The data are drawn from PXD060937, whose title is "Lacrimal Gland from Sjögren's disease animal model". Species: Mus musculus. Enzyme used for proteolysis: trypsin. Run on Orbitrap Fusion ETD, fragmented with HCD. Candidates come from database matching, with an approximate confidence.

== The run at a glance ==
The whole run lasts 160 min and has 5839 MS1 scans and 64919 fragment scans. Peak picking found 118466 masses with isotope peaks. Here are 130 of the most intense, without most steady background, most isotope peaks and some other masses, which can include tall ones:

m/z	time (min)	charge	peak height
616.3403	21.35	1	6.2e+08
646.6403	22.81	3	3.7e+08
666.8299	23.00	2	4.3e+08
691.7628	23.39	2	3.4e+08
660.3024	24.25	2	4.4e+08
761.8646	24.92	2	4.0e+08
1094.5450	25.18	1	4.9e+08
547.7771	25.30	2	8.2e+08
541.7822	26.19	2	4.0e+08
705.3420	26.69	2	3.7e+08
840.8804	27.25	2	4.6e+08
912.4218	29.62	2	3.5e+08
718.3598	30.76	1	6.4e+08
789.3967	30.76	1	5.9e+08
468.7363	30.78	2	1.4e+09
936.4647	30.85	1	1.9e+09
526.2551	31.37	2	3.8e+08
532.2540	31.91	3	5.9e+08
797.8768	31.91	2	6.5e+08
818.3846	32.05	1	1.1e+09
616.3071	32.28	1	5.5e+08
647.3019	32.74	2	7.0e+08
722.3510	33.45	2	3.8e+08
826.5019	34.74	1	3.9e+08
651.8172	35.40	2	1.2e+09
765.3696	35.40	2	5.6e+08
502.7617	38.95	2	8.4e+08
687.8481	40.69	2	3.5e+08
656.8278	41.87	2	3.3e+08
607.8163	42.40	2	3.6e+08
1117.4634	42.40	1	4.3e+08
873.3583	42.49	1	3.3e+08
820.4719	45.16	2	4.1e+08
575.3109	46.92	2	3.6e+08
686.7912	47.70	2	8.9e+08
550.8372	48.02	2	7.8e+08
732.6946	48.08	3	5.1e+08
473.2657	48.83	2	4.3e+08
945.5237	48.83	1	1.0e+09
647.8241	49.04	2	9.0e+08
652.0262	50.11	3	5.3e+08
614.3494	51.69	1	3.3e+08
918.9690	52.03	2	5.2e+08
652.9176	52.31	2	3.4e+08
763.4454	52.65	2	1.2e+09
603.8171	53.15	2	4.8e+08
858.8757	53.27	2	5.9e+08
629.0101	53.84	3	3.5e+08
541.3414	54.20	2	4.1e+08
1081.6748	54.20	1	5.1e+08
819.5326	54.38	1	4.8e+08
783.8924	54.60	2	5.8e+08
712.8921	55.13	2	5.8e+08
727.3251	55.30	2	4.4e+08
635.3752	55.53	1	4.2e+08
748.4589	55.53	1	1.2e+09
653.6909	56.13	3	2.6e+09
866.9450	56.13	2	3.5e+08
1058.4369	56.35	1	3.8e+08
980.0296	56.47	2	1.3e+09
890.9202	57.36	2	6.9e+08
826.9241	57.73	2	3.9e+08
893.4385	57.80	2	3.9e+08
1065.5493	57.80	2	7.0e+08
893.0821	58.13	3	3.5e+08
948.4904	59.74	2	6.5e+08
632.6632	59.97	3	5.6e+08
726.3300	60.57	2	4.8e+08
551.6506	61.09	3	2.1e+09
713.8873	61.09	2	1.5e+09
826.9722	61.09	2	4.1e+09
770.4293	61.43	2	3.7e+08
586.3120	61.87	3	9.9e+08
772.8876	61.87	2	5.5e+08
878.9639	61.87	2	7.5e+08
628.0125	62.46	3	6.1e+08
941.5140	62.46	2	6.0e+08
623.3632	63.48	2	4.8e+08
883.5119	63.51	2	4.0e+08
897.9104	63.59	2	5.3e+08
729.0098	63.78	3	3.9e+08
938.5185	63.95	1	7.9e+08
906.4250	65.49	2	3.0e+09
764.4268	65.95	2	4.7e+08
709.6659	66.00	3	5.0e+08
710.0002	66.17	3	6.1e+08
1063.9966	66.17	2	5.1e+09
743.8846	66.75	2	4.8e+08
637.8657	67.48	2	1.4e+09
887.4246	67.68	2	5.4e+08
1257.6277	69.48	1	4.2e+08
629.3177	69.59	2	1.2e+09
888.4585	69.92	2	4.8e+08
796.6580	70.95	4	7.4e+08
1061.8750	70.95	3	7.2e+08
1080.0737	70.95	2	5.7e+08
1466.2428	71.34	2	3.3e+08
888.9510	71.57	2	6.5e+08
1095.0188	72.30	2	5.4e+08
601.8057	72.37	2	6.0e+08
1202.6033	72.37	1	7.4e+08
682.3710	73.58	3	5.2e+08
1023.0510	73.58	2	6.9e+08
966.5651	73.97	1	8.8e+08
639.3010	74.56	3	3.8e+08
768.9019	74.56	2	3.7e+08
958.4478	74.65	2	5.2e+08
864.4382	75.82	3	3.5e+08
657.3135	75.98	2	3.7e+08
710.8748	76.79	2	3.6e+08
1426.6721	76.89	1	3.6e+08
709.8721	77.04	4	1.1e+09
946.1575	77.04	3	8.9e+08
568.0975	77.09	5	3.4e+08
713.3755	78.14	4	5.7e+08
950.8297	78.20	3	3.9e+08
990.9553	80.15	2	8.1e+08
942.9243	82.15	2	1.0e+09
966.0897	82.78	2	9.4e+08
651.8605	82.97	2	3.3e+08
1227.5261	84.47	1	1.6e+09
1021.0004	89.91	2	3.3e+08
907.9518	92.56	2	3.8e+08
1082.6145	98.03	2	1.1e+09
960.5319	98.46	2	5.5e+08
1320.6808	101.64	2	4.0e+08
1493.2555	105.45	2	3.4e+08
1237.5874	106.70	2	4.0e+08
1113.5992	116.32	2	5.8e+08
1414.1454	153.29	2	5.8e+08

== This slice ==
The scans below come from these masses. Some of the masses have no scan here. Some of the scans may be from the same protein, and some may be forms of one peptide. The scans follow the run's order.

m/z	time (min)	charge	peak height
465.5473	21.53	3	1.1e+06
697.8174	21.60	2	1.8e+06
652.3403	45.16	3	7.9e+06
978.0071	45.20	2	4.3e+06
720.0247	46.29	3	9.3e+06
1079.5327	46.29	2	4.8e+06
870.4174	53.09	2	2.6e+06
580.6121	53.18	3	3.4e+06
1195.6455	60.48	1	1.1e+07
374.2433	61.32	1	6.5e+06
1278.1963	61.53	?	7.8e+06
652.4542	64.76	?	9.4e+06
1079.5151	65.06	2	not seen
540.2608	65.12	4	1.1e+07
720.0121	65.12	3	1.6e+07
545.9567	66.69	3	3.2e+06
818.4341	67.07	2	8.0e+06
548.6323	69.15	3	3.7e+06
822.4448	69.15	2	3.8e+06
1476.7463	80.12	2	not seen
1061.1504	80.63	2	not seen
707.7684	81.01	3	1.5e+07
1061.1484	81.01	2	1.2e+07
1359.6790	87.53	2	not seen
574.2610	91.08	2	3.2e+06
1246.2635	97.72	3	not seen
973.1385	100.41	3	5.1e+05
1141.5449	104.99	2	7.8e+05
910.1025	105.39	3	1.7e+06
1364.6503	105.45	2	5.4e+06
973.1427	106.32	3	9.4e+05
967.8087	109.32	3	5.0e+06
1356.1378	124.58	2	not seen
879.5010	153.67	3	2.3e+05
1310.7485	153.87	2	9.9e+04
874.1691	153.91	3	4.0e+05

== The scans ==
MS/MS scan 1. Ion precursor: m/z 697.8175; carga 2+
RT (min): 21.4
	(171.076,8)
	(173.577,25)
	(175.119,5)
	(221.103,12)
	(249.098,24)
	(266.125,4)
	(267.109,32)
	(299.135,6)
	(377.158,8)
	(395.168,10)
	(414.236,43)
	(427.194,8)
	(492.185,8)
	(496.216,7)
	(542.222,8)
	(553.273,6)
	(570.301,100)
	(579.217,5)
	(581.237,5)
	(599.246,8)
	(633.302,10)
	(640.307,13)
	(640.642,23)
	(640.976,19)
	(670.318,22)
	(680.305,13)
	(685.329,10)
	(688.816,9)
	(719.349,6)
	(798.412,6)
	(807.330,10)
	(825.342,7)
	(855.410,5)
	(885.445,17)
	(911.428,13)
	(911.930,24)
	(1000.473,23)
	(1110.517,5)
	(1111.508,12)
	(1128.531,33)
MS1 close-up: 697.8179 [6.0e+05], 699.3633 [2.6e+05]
Labelled peaks: 175.119 (y1); 249.098 (b2-H2O); 266.125 (internal HQ); 267.109 (b2); 299.135 (internal PNS); 377.158 (b3-H2O); 395.168 (b3); 492.185 (b4-H2O); 553.273 (y5-NH3); 570.301 (y5); 579.217 (b5-H2O); 633.302 (y11++); 685.329 (y6); 688.816 (precursor-H2O++); 798.412 (y7); 807.330 (b7-H2O); 825.342 (b7); 885.445 (y8); 1000.473 (y9); 1110.517 (y10-H2O); 1111.508 (y10-NH3); 1128.531 (y10)
Top hit: EHQDSLDPNSPR (confidence 99%)

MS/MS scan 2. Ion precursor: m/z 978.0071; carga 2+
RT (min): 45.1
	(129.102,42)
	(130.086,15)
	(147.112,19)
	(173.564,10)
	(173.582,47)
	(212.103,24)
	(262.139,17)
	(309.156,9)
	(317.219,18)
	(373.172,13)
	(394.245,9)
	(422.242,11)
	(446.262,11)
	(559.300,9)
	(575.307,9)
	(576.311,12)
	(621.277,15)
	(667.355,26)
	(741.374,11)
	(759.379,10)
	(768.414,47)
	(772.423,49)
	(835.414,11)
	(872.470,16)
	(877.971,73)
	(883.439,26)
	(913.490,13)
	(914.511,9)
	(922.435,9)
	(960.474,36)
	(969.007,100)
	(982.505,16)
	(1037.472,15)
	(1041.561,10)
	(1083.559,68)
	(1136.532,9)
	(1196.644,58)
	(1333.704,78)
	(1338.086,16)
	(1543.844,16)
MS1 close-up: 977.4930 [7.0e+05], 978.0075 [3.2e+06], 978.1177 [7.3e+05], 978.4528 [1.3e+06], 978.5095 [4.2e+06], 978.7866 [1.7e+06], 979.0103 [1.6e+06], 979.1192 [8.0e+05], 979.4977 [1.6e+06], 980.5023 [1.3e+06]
Labelled peaks: 212.103 (internal PN); 309.156 (internal PNP); 373.172 (internal VDTG); 422.242 (internal PNPI); 559.300 (internal PNPIH); 741.374 (b7-H2O); 759.379 (b7); 768.414 (y7); 772.423 (y14++); 872.470 (b8); 877.971 (y16++); 883.439 (y8); 913.490 (y17++); 969.007 (precursor-H2O++); 982.505 (y9); 1083.559 (y10); 1196.644 (y11); 1333.704 (y12); 1543.844 (y14)
Top hit: EAPNPIHLTVDTGLQHGR (confidence 99%)

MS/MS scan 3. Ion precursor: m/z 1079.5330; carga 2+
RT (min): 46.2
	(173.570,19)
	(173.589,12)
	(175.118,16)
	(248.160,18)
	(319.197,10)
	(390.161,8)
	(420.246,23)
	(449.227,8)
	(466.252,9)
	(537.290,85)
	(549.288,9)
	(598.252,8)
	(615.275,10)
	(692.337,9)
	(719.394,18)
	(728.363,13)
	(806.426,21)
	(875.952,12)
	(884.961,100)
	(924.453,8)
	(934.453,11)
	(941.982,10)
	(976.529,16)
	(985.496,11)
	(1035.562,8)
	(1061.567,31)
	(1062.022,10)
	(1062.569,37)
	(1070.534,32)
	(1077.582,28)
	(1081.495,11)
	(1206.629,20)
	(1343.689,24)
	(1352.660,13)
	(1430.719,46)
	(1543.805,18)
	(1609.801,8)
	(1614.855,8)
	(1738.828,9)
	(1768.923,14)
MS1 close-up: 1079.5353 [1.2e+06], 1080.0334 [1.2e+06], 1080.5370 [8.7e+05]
Labelled peaks: 248.160 (y2); 319.197 (y3); 390.161 (b4); 420.246 (y4); 549.288 (y5); 598.252 (b7-NH3); 615.275 (b7); 719.394 (y7); 728.363 (b8); 806.426 (y8); 875.952 (y18-H2O++); 884.961 (y18++); 934.453 (b10-H2O); 941.982 (y19++); 976.529 (y10); 985.496 (y20++); 1070.534 (precursor-H2O++); 1077.582 (y11); 1081.495 (b11); 1206.629 (y12); 1343.689 (y13); 1352.660 (b14); 1430.719 (y14); 1543.805 (y15); 1609.801 (b17); 1614.855 (y16); 1738.828 (b18); 1768.923 (y18)
Top hit: TSSNPGALSHETGLSGLETATK (confidence 99%)

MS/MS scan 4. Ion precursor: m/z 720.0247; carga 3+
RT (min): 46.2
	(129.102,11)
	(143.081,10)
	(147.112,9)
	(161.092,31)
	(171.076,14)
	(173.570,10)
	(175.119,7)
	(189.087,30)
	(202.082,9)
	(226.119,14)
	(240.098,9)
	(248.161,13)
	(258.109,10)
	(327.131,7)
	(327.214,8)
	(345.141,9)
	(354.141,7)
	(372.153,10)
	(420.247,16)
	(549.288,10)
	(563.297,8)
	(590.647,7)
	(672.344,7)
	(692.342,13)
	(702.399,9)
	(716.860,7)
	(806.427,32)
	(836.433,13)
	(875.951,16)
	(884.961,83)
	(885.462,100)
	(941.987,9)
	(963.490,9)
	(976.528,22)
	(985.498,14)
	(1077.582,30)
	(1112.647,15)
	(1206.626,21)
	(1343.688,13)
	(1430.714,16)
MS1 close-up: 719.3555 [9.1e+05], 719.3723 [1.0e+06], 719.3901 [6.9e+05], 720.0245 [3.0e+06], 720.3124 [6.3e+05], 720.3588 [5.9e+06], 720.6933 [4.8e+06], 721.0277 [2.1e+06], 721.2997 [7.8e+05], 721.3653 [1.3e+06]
The same neutral mass as scan 3, in a different charge state and at about the same time. Shared peaks include that scan's y10, y11, y12, y13, y14, y18++, y19++ and y20++.
Labelled peaks: 129.102 (y1-H2O); 147.112 (y1); 161.092 (a2); 171.076 (b2-H2O); 189.087 (b2); 202.082 (internal SN); 226.119 (internal PGA); 248.161 (y2); 258.109 (b3-H2O); 354.141 (internal SHE); 372.153 (b4-H2O); 420.247 (y4); 549.288 (y5); 563.297 (internal PGALSH); 672.344 (y13++); 806.427 (y8); 836.433 (y17++); 875.951 (y18-H2O++); 884.961 (y18++); 885.462 (y18++ iso1); 941.987 (y19++); 976.528 (y10); 985.498 (y20++); 1077.582 (y11); 1206.626 (y12); 1343.688 (y13); 1430.714 (y14)
Top hit: TSSNPGALSHETGLSGLETATK (confidence 99%)

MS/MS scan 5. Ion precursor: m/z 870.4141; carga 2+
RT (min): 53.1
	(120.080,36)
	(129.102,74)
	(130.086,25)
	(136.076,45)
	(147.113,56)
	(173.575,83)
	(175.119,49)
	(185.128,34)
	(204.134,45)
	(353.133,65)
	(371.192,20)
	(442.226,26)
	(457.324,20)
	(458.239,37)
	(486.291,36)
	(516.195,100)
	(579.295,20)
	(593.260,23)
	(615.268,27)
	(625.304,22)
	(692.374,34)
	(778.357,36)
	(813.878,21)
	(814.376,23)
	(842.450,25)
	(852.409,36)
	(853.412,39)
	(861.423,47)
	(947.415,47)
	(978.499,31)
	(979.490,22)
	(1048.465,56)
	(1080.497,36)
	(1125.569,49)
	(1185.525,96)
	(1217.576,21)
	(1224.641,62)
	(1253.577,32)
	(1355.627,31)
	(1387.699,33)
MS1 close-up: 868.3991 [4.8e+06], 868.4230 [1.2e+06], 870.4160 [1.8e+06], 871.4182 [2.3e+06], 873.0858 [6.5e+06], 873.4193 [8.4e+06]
Labelled peaks: 120.080 (immonium F); 129.102 (y1-H2O); 130.086 (y1-NH3); 136.076 (immonium Y); 147.113 (y1); 185.128 (b2); 204.134 (y2); 353.133 (y3); 371.192 (internal AEGI); 442.226 (b5); 516.195 (y4); 593.260 (y10++); 615.268 (y5); 692.374 (b7); 778.357 (y14++); 813.878 (y15++); 814.376 (y15++ iso1); 861.423 (precursor-H2O++); 947.415 (y8); 978.499 (b10); 1048.465 (y9); 1125.569 (b11); 1185.525 (y10); 1224.641 (b12); 1355.627 (y12); 1387.699 (b13)
Top hit: IAAEGIHTGQFVYC[Methylthio]GK (confidence 99%)

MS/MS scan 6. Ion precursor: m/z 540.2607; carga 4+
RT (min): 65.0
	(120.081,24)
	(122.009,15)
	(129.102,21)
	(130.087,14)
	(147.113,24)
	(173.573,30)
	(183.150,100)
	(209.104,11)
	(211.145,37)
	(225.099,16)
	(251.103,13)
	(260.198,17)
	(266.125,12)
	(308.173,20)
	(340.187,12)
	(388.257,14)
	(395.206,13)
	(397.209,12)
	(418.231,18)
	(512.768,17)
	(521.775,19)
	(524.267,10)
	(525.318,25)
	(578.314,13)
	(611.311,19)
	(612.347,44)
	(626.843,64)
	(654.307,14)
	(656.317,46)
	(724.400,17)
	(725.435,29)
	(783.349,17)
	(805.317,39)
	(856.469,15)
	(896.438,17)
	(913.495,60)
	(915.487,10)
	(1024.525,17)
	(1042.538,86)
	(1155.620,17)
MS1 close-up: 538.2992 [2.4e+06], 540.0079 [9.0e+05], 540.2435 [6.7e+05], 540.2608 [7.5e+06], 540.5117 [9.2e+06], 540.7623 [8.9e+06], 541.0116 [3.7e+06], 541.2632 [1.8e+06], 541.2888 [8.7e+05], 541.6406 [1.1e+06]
Labelled peaks: 120.081 (immonium F); 129.102 (y1-H2O); 130.087 (y1-NH3); 147.113 (y1); 183.150 (internal PI-CO); 209.104 (internal AH); 211.145 (internal PI); 225.099 (internal HS); 260.198 (y2); 266.125 (internal HQ); 308.173 (b3); 340.187 (internal PIE); 388.257 (y3); 395.206 (b4); 397.209 (internal PIEG); 418.231 (y11+++); 512.768 (y9-H2O++); 521.775 (y9++); 524.267 (b5-H2O); 525.318 (y4); 578.314 (y10++); 612.347 (y5); 626.843 (y11++); 656.317 (b6); 725.435 (y6); 805.317 (b7); 856.469 (y7); 913.495 (y8); 1024.525 (y9-H2O); 1042.538 (y9); 1155.620 (y10)
Top hit: VAHSFNC[Methylthio]TPIEGMLSHQLK (confidence 99%)

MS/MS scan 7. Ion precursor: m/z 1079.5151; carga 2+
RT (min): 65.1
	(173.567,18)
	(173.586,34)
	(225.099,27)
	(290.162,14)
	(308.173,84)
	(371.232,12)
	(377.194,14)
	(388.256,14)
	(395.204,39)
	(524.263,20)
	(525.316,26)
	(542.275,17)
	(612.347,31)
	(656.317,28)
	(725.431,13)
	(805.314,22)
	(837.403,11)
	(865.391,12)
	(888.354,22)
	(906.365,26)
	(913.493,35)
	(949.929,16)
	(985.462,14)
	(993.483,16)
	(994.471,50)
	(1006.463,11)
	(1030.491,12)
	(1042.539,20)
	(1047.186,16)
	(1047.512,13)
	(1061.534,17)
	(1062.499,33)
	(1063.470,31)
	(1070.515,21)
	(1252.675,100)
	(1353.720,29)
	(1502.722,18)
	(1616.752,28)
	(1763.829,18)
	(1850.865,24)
The same neutral mass as scan 6, in a different charge state and at about the same time. Recurring here: scan 6's b6, b7, y3, y4, y5, y6, y8 and y9.
Labelled peaks: 225.099 (internal HS); 290.162 (b3-H2O); 308.173 (b3); 371.232 (y3-NH3); 377.194 (b4-H2O); 388.256 (y3); 395.204 (b4); 524.263 (b5-H2O); 525.316 (y4); 542.275 (b5); 612.347 (y5); 656.317 (b6); 725.431 (y6); 805.314 (b7); 888.354 (b8-H2O); 906.365 (b8); 913.493 (y8); 949.929 (b17++); 985.462 (y17-H2O++); 994.471 (y17++); 1006.463 (b18++); 1042.539 (y9); 1070.515 (precursor-H2O++); 1252.675 (y11); 1353.720 (y12); 1502.722 (y13); 1616.752 (y14); 1763.829 (y15); 1850.865 (y16)
Top hit: VAHSFNC[Methylthio]TPIEGMLSHQLK (confidence 99%)

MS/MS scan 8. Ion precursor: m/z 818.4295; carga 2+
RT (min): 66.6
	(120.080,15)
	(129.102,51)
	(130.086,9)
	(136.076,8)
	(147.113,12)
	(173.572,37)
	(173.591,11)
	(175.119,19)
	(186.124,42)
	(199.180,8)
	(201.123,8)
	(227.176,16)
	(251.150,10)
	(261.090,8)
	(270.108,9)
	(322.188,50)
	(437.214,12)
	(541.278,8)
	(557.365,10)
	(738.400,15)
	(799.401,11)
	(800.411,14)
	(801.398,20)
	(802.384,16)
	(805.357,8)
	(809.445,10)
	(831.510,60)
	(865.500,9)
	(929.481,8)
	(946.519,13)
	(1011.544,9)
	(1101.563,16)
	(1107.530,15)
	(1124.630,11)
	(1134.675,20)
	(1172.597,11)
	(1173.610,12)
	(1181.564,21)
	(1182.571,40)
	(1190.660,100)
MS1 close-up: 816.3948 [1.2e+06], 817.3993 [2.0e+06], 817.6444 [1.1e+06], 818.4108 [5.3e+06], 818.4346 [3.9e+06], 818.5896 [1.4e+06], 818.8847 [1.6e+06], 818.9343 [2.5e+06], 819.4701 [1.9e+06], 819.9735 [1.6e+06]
Labelled peaks: 120.080 (immonium F); 175.119 (y1); 261.090 (b2); 805.357 (b7); 831.510 (y7); 1190.660 (y10)
Top hit: MEGKPFDPVFILSR (confidence 90%)

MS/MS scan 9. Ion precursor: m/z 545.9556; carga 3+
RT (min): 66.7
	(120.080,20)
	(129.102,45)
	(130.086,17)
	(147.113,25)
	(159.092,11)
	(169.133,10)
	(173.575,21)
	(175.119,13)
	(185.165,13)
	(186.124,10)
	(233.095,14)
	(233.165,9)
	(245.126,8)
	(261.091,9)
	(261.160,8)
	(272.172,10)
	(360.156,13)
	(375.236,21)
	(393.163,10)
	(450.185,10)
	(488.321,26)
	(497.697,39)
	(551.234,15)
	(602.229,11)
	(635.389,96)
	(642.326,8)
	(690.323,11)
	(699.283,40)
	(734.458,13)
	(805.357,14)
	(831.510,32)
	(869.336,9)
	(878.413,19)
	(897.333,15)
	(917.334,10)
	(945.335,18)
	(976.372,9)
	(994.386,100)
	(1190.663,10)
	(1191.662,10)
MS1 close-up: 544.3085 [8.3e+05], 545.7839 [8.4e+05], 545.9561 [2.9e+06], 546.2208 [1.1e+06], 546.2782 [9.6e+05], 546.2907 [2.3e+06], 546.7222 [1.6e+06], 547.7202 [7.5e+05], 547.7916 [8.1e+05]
Same neutral mass as scan 8, in a different charge state and at about the same time. Shared peaks include that scan's b2, b7, y1, y7 and y10.
Labelled peaks: 120.080 (immonium F); 175.119 (y1); 233.095 (a2); 245.126 (y2-NH3); 261.091 (b2); 360.156 (internal PFD); 375.236 (y3); 488.321 (y4); 635.389 (y5); 690.323 (b6); 734.458 (y6); 805.357 (b7); 831.510 (y7); 1190.663 (y10); 1191.662 (y10 iso1)
Top hit: MEGKPFDPVFILSR (confidence 99%)

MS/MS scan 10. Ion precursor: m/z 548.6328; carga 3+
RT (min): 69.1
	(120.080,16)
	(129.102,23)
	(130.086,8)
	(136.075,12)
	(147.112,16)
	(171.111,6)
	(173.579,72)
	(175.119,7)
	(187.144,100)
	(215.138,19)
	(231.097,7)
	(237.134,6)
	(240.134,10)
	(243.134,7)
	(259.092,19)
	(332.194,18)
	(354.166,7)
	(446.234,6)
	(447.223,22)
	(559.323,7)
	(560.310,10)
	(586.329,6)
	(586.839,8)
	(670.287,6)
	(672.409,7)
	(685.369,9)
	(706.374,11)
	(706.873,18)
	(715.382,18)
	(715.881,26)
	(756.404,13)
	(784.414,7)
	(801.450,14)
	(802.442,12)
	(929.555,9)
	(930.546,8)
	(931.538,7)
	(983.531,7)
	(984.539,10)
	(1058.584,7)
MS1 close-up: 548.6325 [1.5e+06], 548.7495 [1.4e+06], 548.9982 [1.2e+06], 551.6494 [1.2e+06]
Labelled peaks: 129.102 (y1-H2O); 130.086 (y1-NH3); 147.112 (y1); 187.144 (a2); 215.138 (b2); 231.097 (internal EE-CO); 243.134 (internal IE); 259.092 (internal EE); 332.194 (y3); 446.234 (y4); 559.323 (y5); 586.329 (y10++); 672.409 (y6); 685.369 (b12++); 706.374 (y12-H2O++); 706.873 (y12-NH3++); 715.382 (y12++); 715.881 (y12++ iso1); 784.414 (y7-NH3); 801.450 (y7); 929.555 (y8); 1058.584 (y9)
Top hit: TIEELEKELLNGQK (confidence 99%)

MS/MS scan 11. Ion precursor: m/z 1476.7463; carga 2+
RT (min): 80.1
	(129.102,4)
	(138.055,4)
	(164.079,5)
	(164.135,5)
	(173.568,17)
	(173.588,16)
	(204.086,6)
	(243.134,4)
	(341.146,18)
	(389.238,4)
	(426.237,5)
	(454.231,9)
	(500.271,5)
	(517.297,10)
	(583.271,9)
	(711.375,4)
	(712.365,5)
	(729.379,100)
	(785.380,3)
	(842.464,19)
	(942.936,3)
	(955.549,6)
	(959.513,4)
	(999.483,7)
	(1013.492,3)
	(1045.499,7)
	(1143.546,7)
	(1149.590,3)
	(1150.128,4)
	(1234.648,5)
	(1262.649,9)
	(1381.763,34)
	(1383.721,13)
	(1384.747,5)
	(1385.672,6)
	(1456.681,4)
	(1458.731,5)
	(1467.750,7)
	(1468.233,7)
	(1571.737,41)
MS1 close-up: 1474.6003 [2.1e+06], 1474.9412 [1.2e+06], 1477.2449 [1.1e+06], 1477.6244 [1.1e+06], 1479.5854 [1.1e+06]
Labelled peaks: 129.102 (y1-H2O); 243.134 (internal LE); 341.146 (internal PDQ); 389.238 (y3); 454.231 (internal LPDQ); 500.271 (y4-NH3); 517.297 (y4); 583.271 (internal PDQIE); 711.375 (y6-H2O); 712.365 (y6-NH3); 729.379 (y6); 842.464 (y7); 942.936 (b17++); 955.549 (y8); 999.483 (b18++); 1045.499 (b9); 1149.590 (y20++); 1262.649 (y22++); 1381.763 (y12); 1383.721 (y24++); 1467.750 (precursor-H2O++); 1468.233 (precursor-NH3++); 1571.737 (b14)
Top hit: ADLEPESFRPNLSDPSELLLPDQIEK (confidence 90%)

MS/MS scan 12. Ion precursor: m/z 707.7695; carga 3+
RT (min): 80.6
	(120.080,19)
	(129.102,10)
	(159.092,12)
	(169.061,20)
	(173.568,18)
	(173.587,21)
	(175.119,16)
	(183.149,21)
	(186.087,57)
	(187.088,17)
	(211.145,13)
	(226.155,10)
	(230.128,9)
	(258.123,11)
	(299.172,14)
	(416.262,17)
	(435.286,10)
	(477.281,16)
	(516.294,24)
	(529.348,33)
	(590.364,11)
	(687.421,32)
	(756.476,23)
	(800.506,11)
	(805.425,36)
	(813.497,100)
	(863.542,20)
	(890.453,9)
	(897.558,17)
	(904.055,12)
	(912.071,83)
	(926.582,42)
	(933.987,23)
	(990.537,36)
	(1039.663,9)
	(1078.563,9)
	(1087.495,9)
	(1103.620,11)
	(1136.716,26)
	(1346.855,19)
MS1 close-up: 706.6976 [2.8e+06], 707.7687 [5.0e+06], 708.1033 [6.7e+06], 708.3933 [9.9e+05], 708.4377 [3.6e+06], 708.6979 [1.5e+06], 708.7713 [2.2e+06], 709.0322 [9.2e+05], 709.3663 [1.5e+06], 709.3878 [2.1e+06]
Labelled peaks: 169.061 (b2-NH3); 175.119 (y1); 183.149 (internal LP-CO); 186.087 (b2); 211.145 (internal LP); 226.155 (internal PK); 299.172 (b3); 416.262 (y3); 477.281 (internal PPGPK); 529.348 (y4); 590.364 (internal PGPKPL); 756.476 (y6); 813.497 (y7); 863.542 (y16++); 912.071 (y17++); 926.582 (y8); 1039.663 (y9); 1136.716 (y10); 1346.855 (y12)
Top hit: GQLPPGPKPLPILGNLLQLR (confidence 99%)

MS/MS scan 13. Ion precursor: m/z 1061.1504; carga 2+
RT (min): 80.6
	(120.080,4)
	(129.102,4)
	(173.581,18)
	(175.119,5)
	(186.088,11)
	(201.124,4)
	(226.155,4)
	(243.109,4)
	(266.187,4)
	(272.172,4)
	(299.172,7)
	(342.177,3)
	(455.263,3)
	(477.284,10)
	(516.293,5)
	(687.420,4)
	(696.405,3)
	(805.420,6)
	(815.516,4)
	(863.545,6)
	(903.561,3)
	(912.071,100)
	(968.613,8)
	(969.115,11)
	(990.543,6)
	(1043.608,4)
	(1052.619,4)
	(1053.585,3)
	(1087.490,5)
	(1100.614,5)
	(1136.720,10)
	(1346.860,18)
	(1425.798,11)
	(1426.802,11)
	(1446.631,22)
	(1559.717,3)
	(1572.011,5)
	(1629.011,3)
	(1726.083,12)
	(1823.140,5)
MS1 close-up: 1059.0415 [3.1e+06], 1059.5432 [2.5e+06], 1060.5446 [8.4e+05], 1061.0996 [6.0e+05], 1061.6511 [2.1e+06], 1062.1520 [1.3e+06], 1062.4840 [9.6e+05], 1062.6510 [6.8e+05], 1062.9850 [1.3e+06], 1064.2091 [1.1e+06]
The same neutral mass as scan 12, at another charge and at about the same time. Recurring here: that scan's b2, b3, y1, y10, y12, y16++ and y17++.
Labelled peaks: 175.119 (y1); 186.088 (b2); 226.155 (internal PK); 299.172 (b3); 477.284 (internal PPGPK); 863.545 (y16++); 903.561 (y17-NH3++); 912.071 (y17++); 968.613 (y18++); 969.115 (y18++ iso1); 1136.720 (y10); 1346.860 (y12); 1572.011 (y14); 1629.011 (y15); 1726.083 (y16); 1823.140 (y17)
Top hit: GQLPPGPKPLPILGNLLQLR (confidence 90%)

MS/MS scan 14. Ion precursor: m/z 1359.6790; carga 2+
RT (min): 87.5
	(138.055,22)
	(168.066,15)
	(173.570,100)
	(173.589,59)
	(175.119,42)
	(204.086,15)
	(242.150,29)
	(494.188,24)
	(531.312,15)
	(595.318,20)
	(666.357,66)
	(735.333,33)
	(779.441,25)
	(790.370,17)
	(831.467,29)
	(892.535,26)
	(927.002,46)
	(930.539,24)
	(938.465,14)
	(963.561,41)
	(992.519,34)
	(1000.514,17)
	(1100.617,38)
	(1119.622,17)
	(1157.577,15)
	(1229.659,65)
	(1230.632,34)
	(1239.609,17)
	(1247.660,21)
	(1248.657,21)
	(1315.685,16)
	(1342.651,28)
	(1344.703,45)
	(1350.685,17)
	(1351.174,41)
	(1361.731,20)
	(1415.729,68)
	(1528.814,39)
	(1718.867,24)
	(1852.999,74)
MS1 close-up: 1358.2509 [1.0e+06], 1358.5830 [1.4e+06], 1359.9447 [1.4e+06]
Labelled peaks: 175.119 (y1); 242.150 (b2); 494.188 (internal YSQD); 595.318 (y5); 666.357 (y6); 735.333 (b6); 779.441 (y7); 927.002 (y17++); 963.561 (y9); 992.519 (y18++); 1100.617 (y10); 1157.577 (y21++); 1229.659 (y11); 1344.703 (y12); 1350.685 (precursor-H2O++); 1351.174 (precursor-NH3++); 1415.729 (y13); 1528.814 (y14); 1852.999 (y17)
Top hit: LQYSQDMPNLLADEHALIASYVAR (confidence 99%)

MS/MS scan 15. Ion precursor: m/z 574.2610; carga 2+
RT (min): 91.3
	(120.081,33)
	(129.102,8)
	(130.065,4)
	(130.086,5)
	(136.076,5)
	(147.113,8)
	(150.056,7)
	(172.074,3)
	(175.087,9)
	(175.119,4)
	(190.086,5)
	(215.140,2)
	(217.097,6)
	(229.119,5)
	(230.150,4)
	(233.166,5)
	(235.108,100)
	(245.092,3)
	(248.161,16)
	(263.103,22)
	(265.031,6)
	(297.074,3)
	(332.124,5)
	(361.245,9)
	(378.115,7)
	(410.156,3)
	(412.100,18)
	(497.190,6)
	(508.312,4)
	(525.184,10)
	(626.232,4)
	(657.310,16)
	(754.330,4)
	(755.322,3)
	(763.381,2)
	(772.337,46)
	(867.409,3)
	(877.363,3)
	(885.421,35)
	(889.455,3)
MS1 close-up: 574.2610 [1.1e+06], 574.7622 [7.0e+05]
Labelled peaks: 120.081 (immonium F); 129.102 (y1-H2O); 130.086 (y1-NH3); 147.113 (y1); 215.140 (internal LT); 229.119 (internal ID); 230.150 (y2-H2O); 235.108 (a2); 245.092 (b2-H2O); 248.161 (y2); 263.103 (b2); 265.031 (internal DC[Methylthio]); 297.074 (internal C[Methylthio]F); 361.245 (y3); 378.115 (internal IDC[Methylthio]); 410.156 (internal C[Methylthio]FL); 412.100 (internal DC[Methylthio]F); 508.312 (y4); 525.184 (internal FIDC[Methylthio]); 657.310 (y5); 754.330 (y6-H2O); 772.337 (y6); 867.409 (y7-H2O); 885.421 (y7)
Top hit: DFIDC[Methylthio]FLTK (confidence 99%)

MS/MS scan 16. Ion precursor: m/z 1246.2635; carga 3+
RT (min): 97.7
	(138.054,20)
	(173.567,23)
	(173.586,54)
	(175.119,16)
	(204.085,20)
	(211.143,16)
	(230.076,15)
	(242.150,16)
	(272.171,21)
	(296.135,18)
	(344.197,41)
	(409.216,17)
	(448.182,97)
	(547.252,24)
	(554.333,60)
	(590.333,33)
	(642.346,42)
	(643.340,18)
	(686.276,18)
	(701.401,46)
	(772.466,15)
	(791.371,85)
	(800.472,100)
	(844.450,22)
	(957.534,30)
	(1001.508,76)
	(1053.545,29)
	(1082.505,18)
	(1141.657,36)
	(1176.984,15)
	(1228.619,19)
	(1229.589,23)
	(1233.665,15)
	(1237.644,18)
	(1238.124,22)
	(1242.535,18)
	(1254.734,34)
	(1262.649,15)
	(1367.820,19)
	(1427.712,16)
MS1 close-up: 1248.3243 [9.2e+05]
Labelled peaks: 175.119 (y1); 296.135 (b3); 409.216 (b4); 686.276 (b6); 844.450 (y7); 957.534 (y8); 1141.657 (y10); 1254.734 (y11); 1367.820 (y12)
Top hit: SAHLC[Methylthio]QPEGIHIC[Methylthio]DGTEAENTAILALLEEQGLIR (confidence 90%)

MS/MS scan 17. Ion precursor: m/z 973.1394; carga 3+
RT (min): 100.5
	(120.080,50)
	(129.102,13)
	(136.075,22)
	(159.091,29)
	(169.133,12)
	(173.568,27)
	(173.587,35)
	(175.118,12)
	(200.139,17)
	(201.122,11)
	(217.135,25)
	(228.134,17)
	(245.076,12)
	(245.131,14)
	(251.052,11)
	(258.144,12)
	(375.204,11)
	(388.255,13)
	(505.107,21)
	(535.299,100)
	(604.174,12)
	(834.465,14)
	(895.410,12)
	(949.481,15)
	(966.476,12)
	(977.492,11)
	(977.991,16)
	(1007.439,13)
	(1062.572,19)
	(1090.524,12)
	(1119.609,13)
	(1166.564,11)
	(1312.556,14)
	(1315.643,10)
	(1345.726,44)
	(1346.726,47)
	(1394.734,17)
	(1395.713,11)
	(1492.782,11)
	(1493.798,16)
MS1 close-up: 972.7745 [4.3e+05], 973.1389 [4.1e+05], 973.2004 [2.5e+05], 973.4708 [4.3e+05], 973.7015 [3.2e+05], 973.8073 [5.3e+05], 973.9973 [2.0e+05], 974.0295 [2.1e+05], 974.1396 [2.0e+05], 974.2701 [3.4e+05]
Labelled peaks: 120.080 (immonium F); 129.102 (y1-H2O); 136.075 (immonium Y); 159.091 (immonium W); 200.139 (internal NI-CO); 217.135 (a2); 228.134 (internal NI); 245.131 (b2); 375.204 (internal NIF); 535.299 (y5); 834.465 (y7); 949.481 (y8); 1062.572 (y9); 1312.556 (b11); 1345.726 (y12); 1346.726 (y12 iso1); 1492.782 (y13); 1493.798 (y13 iso1)
Top hit: IMSSPWGEM[Oxidation]YNIFPSVLDWIPGPHK (confidence 85%)

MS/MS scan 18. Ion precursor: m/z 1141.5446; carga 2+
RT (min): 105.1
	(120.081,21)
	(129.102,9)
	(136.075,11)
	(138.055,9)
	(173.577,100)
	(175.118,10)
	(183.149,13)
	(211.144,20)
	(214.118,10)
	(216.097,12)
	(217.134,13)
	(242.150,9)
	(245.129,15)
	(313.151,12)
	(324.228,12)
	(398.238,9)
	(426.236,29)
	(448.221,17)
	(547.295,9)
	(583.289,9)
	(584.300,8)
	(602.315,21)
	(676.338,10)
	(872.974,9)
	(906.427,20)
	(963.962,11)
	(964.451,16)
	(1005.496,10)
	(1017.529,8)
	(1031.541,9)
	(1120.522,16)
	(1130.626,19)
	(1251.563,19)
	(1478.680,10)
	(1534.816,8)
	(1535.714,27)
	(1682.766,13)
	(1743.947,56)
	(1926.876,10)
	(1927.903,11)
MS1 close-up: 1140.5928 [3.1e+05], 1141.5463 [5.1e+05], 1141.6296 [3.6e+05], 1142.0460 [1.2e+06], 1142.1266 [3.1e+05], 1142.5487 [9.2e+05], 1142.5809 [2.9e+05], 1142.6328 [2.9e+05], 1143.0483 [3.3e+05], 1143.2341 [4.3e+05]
Labelled peaks: 120.081 (immonium F); 129.102 (y1-H2O); 242.150 (b3); 448.221 (y3); 547.295 (y4); 583.289 (b6-NH3); 676.338 (y5); 906.427 (y7); 963.962 (y16++); 1005.496 (y8); 1031.541 (b10); 1120.522 (y9); 1251.563 (y10); 1478.680 (y12); 1535.714 (y13); 1682.766 (y14); 1926.876 (y16)
Top hit: AAVNPFFGNLMDVTEEVWDK (confidence 99%)

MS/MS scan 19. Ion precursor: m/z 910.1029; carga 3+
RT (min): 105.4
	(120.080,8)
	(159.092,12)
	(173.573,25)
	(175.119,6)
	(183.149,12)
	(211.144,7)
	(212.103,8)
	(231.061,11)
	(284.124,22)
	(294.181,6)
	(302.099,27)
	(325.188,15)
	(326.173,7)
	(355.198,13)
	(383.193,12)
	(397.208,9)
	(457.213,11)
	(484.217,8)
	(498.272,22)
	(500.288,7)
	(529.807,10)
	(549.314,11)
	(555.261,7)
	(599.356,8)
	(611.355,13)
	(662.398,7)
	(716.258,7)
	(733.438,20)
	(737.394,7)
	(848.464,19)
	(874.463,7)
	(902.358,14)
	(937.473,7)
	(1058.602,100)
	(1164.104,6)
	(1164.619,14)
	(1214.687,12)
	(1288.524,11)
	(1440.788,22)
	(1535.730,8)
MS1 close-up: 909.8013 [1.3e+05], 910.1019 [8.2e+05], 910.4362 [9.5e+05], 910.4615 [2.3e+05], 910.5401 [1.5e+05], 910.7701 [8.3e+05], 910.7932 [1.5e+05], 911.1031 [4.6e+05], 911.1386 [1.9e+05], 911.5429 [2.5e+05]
Labelled peaks: 120.080 (immonium F); 159.092 (immonium W); 175.119 (y1); 183.149 (internal PI-CO); 211.144 (internal PI); 284.124 (internal DPA); 326.173 (internal PID); 383.193 (internal PEGV); 397.208 (internal PIDA); 457.213 (internal PIMD); 484.217 (internal PAWE); 529.807 (y10++); 549.314 (y5); 662.398 (y6); 716.258 (b6-H2O); 733.438 (y7); 848.464 (y8); 902.358 (b8); 1058.602 (y10); 1214.687 (y12); 1288.524 (b11); 1440.788 (y14)
Top hit: QC[Methylthio]PIMDPAWEAPEGVPIDAIIFGGR (confidence 90%)

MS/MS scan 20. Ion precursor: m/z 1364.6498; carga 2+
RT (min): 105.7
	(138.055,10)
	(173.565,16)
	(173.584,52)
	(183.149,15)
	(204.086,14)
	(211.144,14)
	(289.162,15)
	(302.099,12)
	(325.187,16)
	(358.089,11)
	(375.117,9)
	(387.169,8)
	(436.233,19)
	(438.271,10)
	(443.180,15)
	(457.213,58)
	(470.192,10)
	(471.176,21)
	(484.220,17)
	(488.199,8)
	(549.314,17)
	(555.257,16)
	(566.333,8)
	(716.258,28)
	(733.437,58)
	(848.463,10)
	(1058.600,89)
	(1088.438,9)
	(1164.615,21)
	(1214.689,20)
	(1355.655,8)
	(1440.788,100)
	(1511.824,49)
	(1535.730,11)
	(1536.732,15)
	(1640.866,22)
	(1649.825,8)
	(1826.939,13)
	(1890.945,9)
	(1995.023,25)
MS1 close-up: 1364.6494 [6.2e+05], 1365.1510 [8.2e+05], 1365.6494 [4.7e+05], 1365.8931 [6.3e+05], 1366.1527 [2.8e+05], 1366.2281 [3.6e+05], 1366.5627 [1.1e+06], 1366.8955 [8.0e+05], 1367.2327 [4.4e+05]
Same neutral mass as scan 19, in a different charge state and at about the same time. Shared peaks include that scan's y5, y7, y8, y10, y12 and y14.
Labelled peaks: 183.149 (internal PI-CO); 211.144 (internal PI); 289.162 (y3); 358.089 (b3-NH3); 375.117 (b3); 387.169 (internal AWE); 436.233 (y4); 457.213 (internal PIMD); 470.192 (b4-H2O); 471.176 (b4-NH3); 484.220 (internal PAWE); 488.199 (b4); 549.314 (y5); 555.257 (internal PAWEA); 716.258 (b6-H2O); 733.437 (y7); 848.463 (y8); 1058.600 (y10); 1088.438 (b9); 1214.689 (y12); 1355.655 (precursor-H2O++); 1440.788 (y14); 1511.824 (y15); 1640.866 (y16); 1826.939 (y17); 1995.023 (y19)
Top hit: QC[Methylthio]PIMDPAWEAPEGVPIDAIIFGGR (confidence 99%)

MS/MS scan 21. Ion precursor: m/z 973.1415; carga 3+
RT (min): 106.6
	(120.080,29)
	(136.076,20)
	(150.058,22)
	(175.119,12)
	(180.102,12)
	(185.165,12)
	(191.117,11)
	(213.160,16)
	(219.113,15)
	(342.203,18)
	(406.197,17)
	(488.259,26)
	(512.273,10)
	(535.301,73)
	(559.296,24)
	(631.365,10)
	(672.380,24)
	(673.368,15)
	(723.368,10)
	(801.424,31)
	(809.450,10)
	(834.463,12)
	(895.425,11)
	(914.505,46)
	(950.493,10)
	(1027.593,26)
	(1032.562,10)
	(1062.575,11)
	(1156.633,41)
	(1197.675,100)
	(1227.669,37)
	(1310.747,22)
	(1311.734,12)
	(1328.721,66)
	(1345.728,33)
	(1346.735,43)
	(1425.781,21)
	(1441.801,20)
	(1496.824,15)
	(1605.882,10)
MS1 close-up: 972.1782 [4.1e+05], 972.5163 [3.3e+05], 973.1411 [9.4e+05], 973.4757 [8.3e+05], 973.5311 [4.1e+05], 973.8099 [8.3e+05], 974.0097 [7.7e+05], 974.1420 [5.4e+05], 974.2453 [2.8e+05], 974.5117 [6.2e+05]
The same precursor as scan 17, but 6 min later. Recurring here: scan 17's y5, y7, y9 and y12.
Labelled peaks: 120.080 (immonium F); 136.076 (immonium Y); 191.117 (y3++); 512.273 (internal PSVLD); 535.301 (y5); 673.368 (y12++); 834.463 (y7); 1062.575 (y9); 1345.728 (y12); 1346.735 (y12 iso1); 1605.882 (y14)
Top hit: IMSSPWGEM[Oxidation]YNIFPSVLDWIPGPHK (confidence 55%); else IM[Oxidation]SSPWGEMYNIFPSVLDWIPGPHK (confidence 35%)
The site of the modification is ambiguous.
Another precursor seems to contribute: AFMTADLPNELIELLEK, 2+, precursor 974.01. Ions: 219.113 (b2); 631.365 (y5); 1197.675 (y10); 1425.781 (y12); 1496.824 (y13)

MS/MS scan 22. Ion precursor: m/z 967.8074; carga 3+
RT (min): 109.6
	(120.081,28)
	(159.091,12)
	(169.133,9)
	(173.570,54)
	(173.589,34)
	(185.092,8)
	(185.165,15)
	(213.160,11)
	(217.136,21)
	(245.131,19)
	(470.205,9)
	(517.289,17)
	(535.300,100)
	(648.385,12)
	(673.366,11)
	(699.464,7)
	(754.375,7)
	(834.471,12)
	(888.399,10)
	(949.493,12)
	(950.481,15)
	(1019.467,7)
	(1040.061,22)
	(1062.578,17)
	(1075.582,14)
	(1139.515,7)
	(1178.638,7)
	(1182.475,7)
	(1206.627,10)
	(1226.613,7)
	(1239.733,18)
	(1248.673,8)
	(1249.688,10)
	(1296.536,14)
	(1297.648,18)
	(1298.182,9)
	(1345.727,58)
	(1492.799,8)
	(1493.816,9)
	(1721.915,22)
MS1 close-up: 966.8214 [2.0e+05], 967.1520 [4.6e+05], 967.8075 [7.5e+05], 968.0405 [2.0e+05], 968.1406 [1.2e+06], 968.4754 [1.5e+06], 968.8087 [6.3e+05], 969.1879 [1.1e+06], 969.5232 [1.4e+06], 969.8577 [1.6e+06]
Against scan 17, this peptide measures about 16.00 Da lighter. Recurring here: scan 17's b2, y5, y7, y8, y9, y12 and y13. Moved by the same mass: scan 17's b11 to 1296.536.
Labelled peaks: 120.081 (immonium F); 159.091 (immonium W); 185.092 (internal SP); 185.165 (internal VL-CO); 213.160 (internal VL); 217.136 (a2); 245.131 (b2); 470.205 (internal PWGE); 535.300 (y5); 648.385 (y6); 673.366 (y12++); 834.471 (y7); 888.399 (b8); 949.493 (y8); 1062.578 (y9); 1248.673 (y11); 1296.536 (b11); 1345.727 (y12); 1492.799 (y13)
Top hit: IMSSPWGEMYNIFPSVLDWIPGPHK (confidence 99%)

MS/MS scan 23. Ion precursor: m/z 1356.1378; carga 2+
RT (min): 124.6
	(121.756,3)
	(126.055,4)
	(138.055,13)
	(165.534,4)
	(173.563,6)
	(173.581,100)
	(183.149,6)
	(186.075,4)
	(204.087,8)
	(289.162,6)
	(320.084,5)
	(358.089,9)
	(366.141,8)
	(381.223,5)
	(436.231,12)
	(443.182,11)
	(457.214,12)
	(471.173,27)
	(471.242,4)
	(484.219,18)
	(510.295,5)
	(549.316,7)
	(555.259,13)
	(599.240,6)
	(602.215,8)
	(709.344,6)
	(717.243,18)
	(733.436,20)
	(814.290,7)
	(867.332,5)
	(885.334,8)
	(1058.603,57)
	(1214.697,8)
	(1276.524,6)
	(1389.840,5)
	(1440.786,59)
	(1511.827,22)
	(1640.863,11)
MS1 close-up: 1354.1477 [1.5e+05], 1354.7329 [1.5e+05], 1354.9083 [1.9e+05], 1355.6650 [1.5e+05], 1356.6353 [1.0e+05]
Relative to scan 20, the neutral mass is about 17.02 Da lighter. Recurring here: that scan's y4, y5, y7, y10, y12, y14, y15 and y16. Shifted by that mass: that scan's b3 to 358.089, b4 to 471.173.
Labelled peaks: 289.162 (y3); 358.089 (b3); 436.231 (y4); 443.182 (a4); 457.214 (internal PIMD); 471.173 (b4); 484.219 (internal PAWE); 510.295 (internal PIDAI); 549.316 (y5); 555.259 (internal PAWEA); 602.215 (b5); 717.243 (b6); 733.436 (y7); 814.290 (b7); 867.332 (b8-H2O); 885.334 (b8); 1058.603 (y10); 1214.697 (y12); 1440.786 (y14); 1511.827 (y15); 1640.863 (y16)
Top hit: [Gln->pyro-Glu]-QC[Methylthio]PIMDPAWEAPEGVPIDAIIFGGR (confidence 99%)

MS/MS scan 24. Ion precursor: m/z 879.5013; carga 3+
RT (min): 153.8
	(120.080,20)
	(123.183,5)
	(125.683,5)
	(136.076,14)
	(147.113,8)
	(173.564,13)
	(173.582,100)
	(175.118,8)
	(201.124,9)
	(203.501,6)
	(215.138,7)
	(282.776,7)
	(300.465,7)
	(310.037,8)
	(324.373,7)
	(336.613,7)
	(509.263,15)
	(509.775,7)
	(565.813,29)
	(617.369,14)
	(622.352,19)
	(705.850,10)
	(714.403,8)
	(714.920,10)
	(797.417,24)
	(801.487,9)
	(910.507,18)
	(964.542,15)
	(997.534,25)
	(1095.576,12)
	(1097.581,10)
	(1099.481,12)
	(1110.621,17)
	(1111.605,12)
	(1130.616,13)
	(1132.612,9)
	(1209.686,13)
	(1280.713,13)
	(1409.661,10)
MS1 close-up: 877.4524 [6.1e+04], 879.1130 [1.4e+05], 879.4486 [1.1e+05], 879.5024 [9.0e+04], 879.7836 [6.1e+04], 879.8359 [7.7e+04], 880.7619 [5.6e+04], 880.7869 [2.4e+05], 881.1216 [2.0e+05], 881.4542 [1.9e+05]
Labelled peaks: 120.080 (immonium F); 175.118 (y1); 797.417 (y7); 801.487 (y15-H2O++); 910.507 (y8); 997.534 (y9); 1110.621 (y10); 1130.616 (b11); 1209.686 (y11); 1280.713 (y12)
Top hit: M[Oxidation]DGVSTAILLLLLAVISLSLTFSSR (confidence 90%)

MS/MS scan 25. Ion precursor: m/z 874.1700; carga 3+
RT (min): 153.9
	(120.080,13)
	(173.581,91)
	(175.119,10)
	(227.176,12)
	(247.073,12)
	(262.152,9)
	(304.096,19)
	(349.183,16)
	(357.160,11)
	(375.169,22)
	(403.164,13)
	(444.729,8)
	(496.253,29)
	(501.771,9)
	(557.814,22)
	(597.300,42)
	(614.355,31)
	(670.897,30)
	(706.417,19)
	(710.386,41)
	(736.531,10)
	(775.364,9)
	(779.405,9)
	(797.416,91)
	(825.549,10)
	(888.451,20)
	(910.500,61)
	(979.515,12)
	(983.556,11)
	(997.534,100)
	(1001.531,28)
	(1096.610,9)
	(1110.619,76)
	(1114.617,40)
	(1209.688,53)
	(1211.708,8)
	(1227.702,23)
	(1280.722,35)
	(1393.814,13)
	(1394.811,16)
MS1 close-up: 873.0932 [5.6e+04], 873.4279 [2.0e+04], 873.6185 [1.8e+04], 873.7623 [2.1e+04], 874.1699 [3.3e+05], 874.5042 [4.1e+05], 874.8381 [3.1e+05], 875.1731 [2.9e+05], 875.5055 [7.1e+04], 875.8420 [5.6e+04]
Compared with scan 24, this peptide measures about 15.99 Da lighter. Shared peaks include scan 24's y1, y7, y8, y9, y10, y11 and y12. Shifted by that mass: scan 24's b11 to 1114.617.
Labelled peaks: 120.080 (immonium F); 175.119 (y1); 227.176 (internal IL); 247.073 (b2); 262.152 (y2); 304.096 (b3); 349.183 (y3); 375.169 (a4); 403.164 (b4); 496.253 (y4); 597.300 (y5); 710.386 (y6); 775.364 (b8); 779.405 (y7-H2O); 797.416 (y7); 888.451 (b9); 910.500 (y8); 979.515 (y9-H2O); 997.534 (y9); 1001.531 (b10); 1096.610 (b11-H2O); 1110.619 (y10); 1114.617 (b11); 1209.688 (y11); 1227.702 (b12); 1280.722 (y12); 1393.814 (y13); 1394.811 (y13 iso1)
Top hit: MDGVSTAILLLLLAVISLSLTFSSR (confidence 99%)

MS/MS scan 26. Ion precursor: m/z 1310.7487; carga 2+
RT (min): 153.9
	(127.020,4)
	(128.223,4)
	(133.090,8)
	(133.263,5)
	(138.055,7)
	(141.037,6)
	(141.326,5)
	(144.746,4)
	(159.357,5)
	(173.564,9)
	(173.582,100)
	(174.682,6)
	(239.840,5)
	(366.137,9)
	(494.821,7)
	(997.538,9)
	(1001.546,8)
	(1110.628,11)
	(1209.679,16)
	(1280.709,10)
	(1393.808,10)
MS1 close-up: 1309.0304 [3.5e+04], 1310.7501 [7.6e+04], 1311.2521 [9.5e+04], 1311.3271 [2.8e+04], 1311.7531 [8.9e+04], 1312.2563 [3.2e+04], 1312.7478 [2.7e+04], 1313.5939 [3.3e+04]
The same neutral mass as scan 25, at another charge and at about the same time. The peaks in common include scan 25's b10, y9, y10, y11, y12 and y13.
Labelled peaks: 997.538 (y9); 1001.546 (b10); 1110.628 (y10); 1209.679 (y11); 1280.709 (y12); 1393.808 (y13)
Top hit: MDGVSTAILLLLLAVISLSLTFSSR (confidence 90%)

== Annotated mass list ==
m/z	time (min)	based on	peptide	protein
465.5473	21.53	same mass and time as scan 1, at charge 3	EHQDSLDPNSPR	Cyp2f2
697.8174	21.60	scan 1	EHQDSLDPNSPR	Cyp2f2
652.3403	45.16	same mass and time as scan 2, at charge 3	EAPNPIHLTVDTGLQHGR	Eif3f
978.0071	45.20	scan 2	EAPNPIHLTVDTGLQHGR	Eif3f
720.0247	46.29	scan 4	TSSNPGALSHETGLSGLETATK	Oxr1
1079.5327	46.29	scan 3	TSSNPGALSHETGLSGLETATK	Oxr1
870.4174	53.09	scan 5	IAAEGIHTGQFVYC[Methylthio]GK	Rpl8
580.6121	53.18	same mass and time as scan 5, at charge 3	IAAEGIHTGQFVYC[Methylthio]GK	Rpl8
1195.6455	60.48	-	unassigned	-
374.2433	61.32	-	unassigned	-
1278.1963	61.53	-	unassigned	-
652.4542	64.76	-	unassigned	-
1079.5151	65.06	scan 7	VAHSFNC[Methylthio]TPIEGMLSHQLK	Pa2g4
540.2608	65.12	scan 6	VAHSFNC[Methylthio]TPIEGMLSHQLK	Pa2g4
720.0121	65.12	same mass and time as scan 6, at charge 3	VAHSFNC[Methylthio]TPIEGMLSHQLK	Pa2g4
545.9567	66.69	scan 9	MEGKPFDPVFILSR	Cyp2f2
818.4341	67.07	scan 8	MEGKPFDPVFILSR	Cyp2f2
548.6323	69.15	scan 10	TIEELEKELLNGQK	Gpd1l
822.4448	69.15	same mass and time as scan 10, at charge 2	TIEELEKELLNGQK	Gpd1l
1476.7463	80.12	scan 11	ADLEPESFRPNLSDPSELLLPDQIEK	Oxr1
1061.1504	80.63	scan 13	GQLPPGPKPLPILGNLLQLR	Cyp2f2
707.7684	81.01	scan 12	GQLPPGPKPLPILGNLLQLR	Cyp2f2
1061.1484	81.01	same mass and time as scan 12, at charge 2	GQLPPGPKPLPILGNLLQLR	Cyp2f2
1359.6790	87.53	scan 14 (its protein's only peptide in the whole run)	LQYSQDMPNLLADEHALIASYVAR	Dtnb (rests on one peptide)
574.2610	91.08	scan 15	DFIDC[Methylthio]FLTK	Cyp2f2
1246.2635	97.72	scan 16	SAHLC[Methylthio]QPEGIHIC[Methylthio]DGTEAENTAILALLEEQGLIR	Pck2
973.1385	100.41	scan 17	IMSSPWGEM[Oxidation]YNIFPSVLDWIPGPHK	Cyp2f2
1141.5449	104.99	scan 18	AAVNPFFGNLMDVTEEVWDK	Dhrs4
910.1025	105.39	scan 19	QC[Methylthio]PIMDPAWEAPEGVPIDAIIFGGR	Pck2
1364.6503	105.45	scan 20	QC[Methylthio]PIMDPAWEAPEGVPIDAIIFGGR	Pck2
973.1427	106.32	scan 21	IMSSPWGEM[Oxidation]YNIFPSVLDWIPGPHK (site uncertain)	Cyp2f2
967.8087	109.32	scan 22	IMSSPWGEMYNIFPSVLDWIPGPHK	Cyp2f2
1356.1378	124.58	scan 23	[Gln->pyro-Glu]-QC[Methylthio]PIMDPAWEAPEGVPIDAIIFGGR	Pck2
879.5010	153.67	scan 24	M[Oxidation]DGVSTAILLLLLAVISLSLTFSSR	Cyp2f2
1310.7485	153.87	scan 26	MDGVSTAILLLLLAVISLSLTFSSR	Cyp2f2
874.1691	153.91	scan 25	MDGVSTAILLLLLAVISLSLTFSSR	Cyp2f2

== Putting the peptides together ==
- Scans 1, 8, 9, 12, 13, 15, 17, 21, 22, 24, 25 and 26: 6 peptides of Cytochrome P450 2F2 (Cyp2f2, P33267). These scans cover residues 1-25, 28-47, 160-173, 208-232 and 251-271 of its 491 residues.
- Scans 3, 4 and 11: 2 peptides of Oxidation resistance protein 1 (Oxr1, Q4KMM3). These scans cover residues 394-415 and 689-714 of its 866 residues.
- Scans 16, 19, 20 and 23: 2 peptides of Phosphoenolpyruvate carboxykinase [GTP], mitochondrial (Pck2, Q8BH04). These scans cover residues 51-84 and 430-454 of its 640 residues.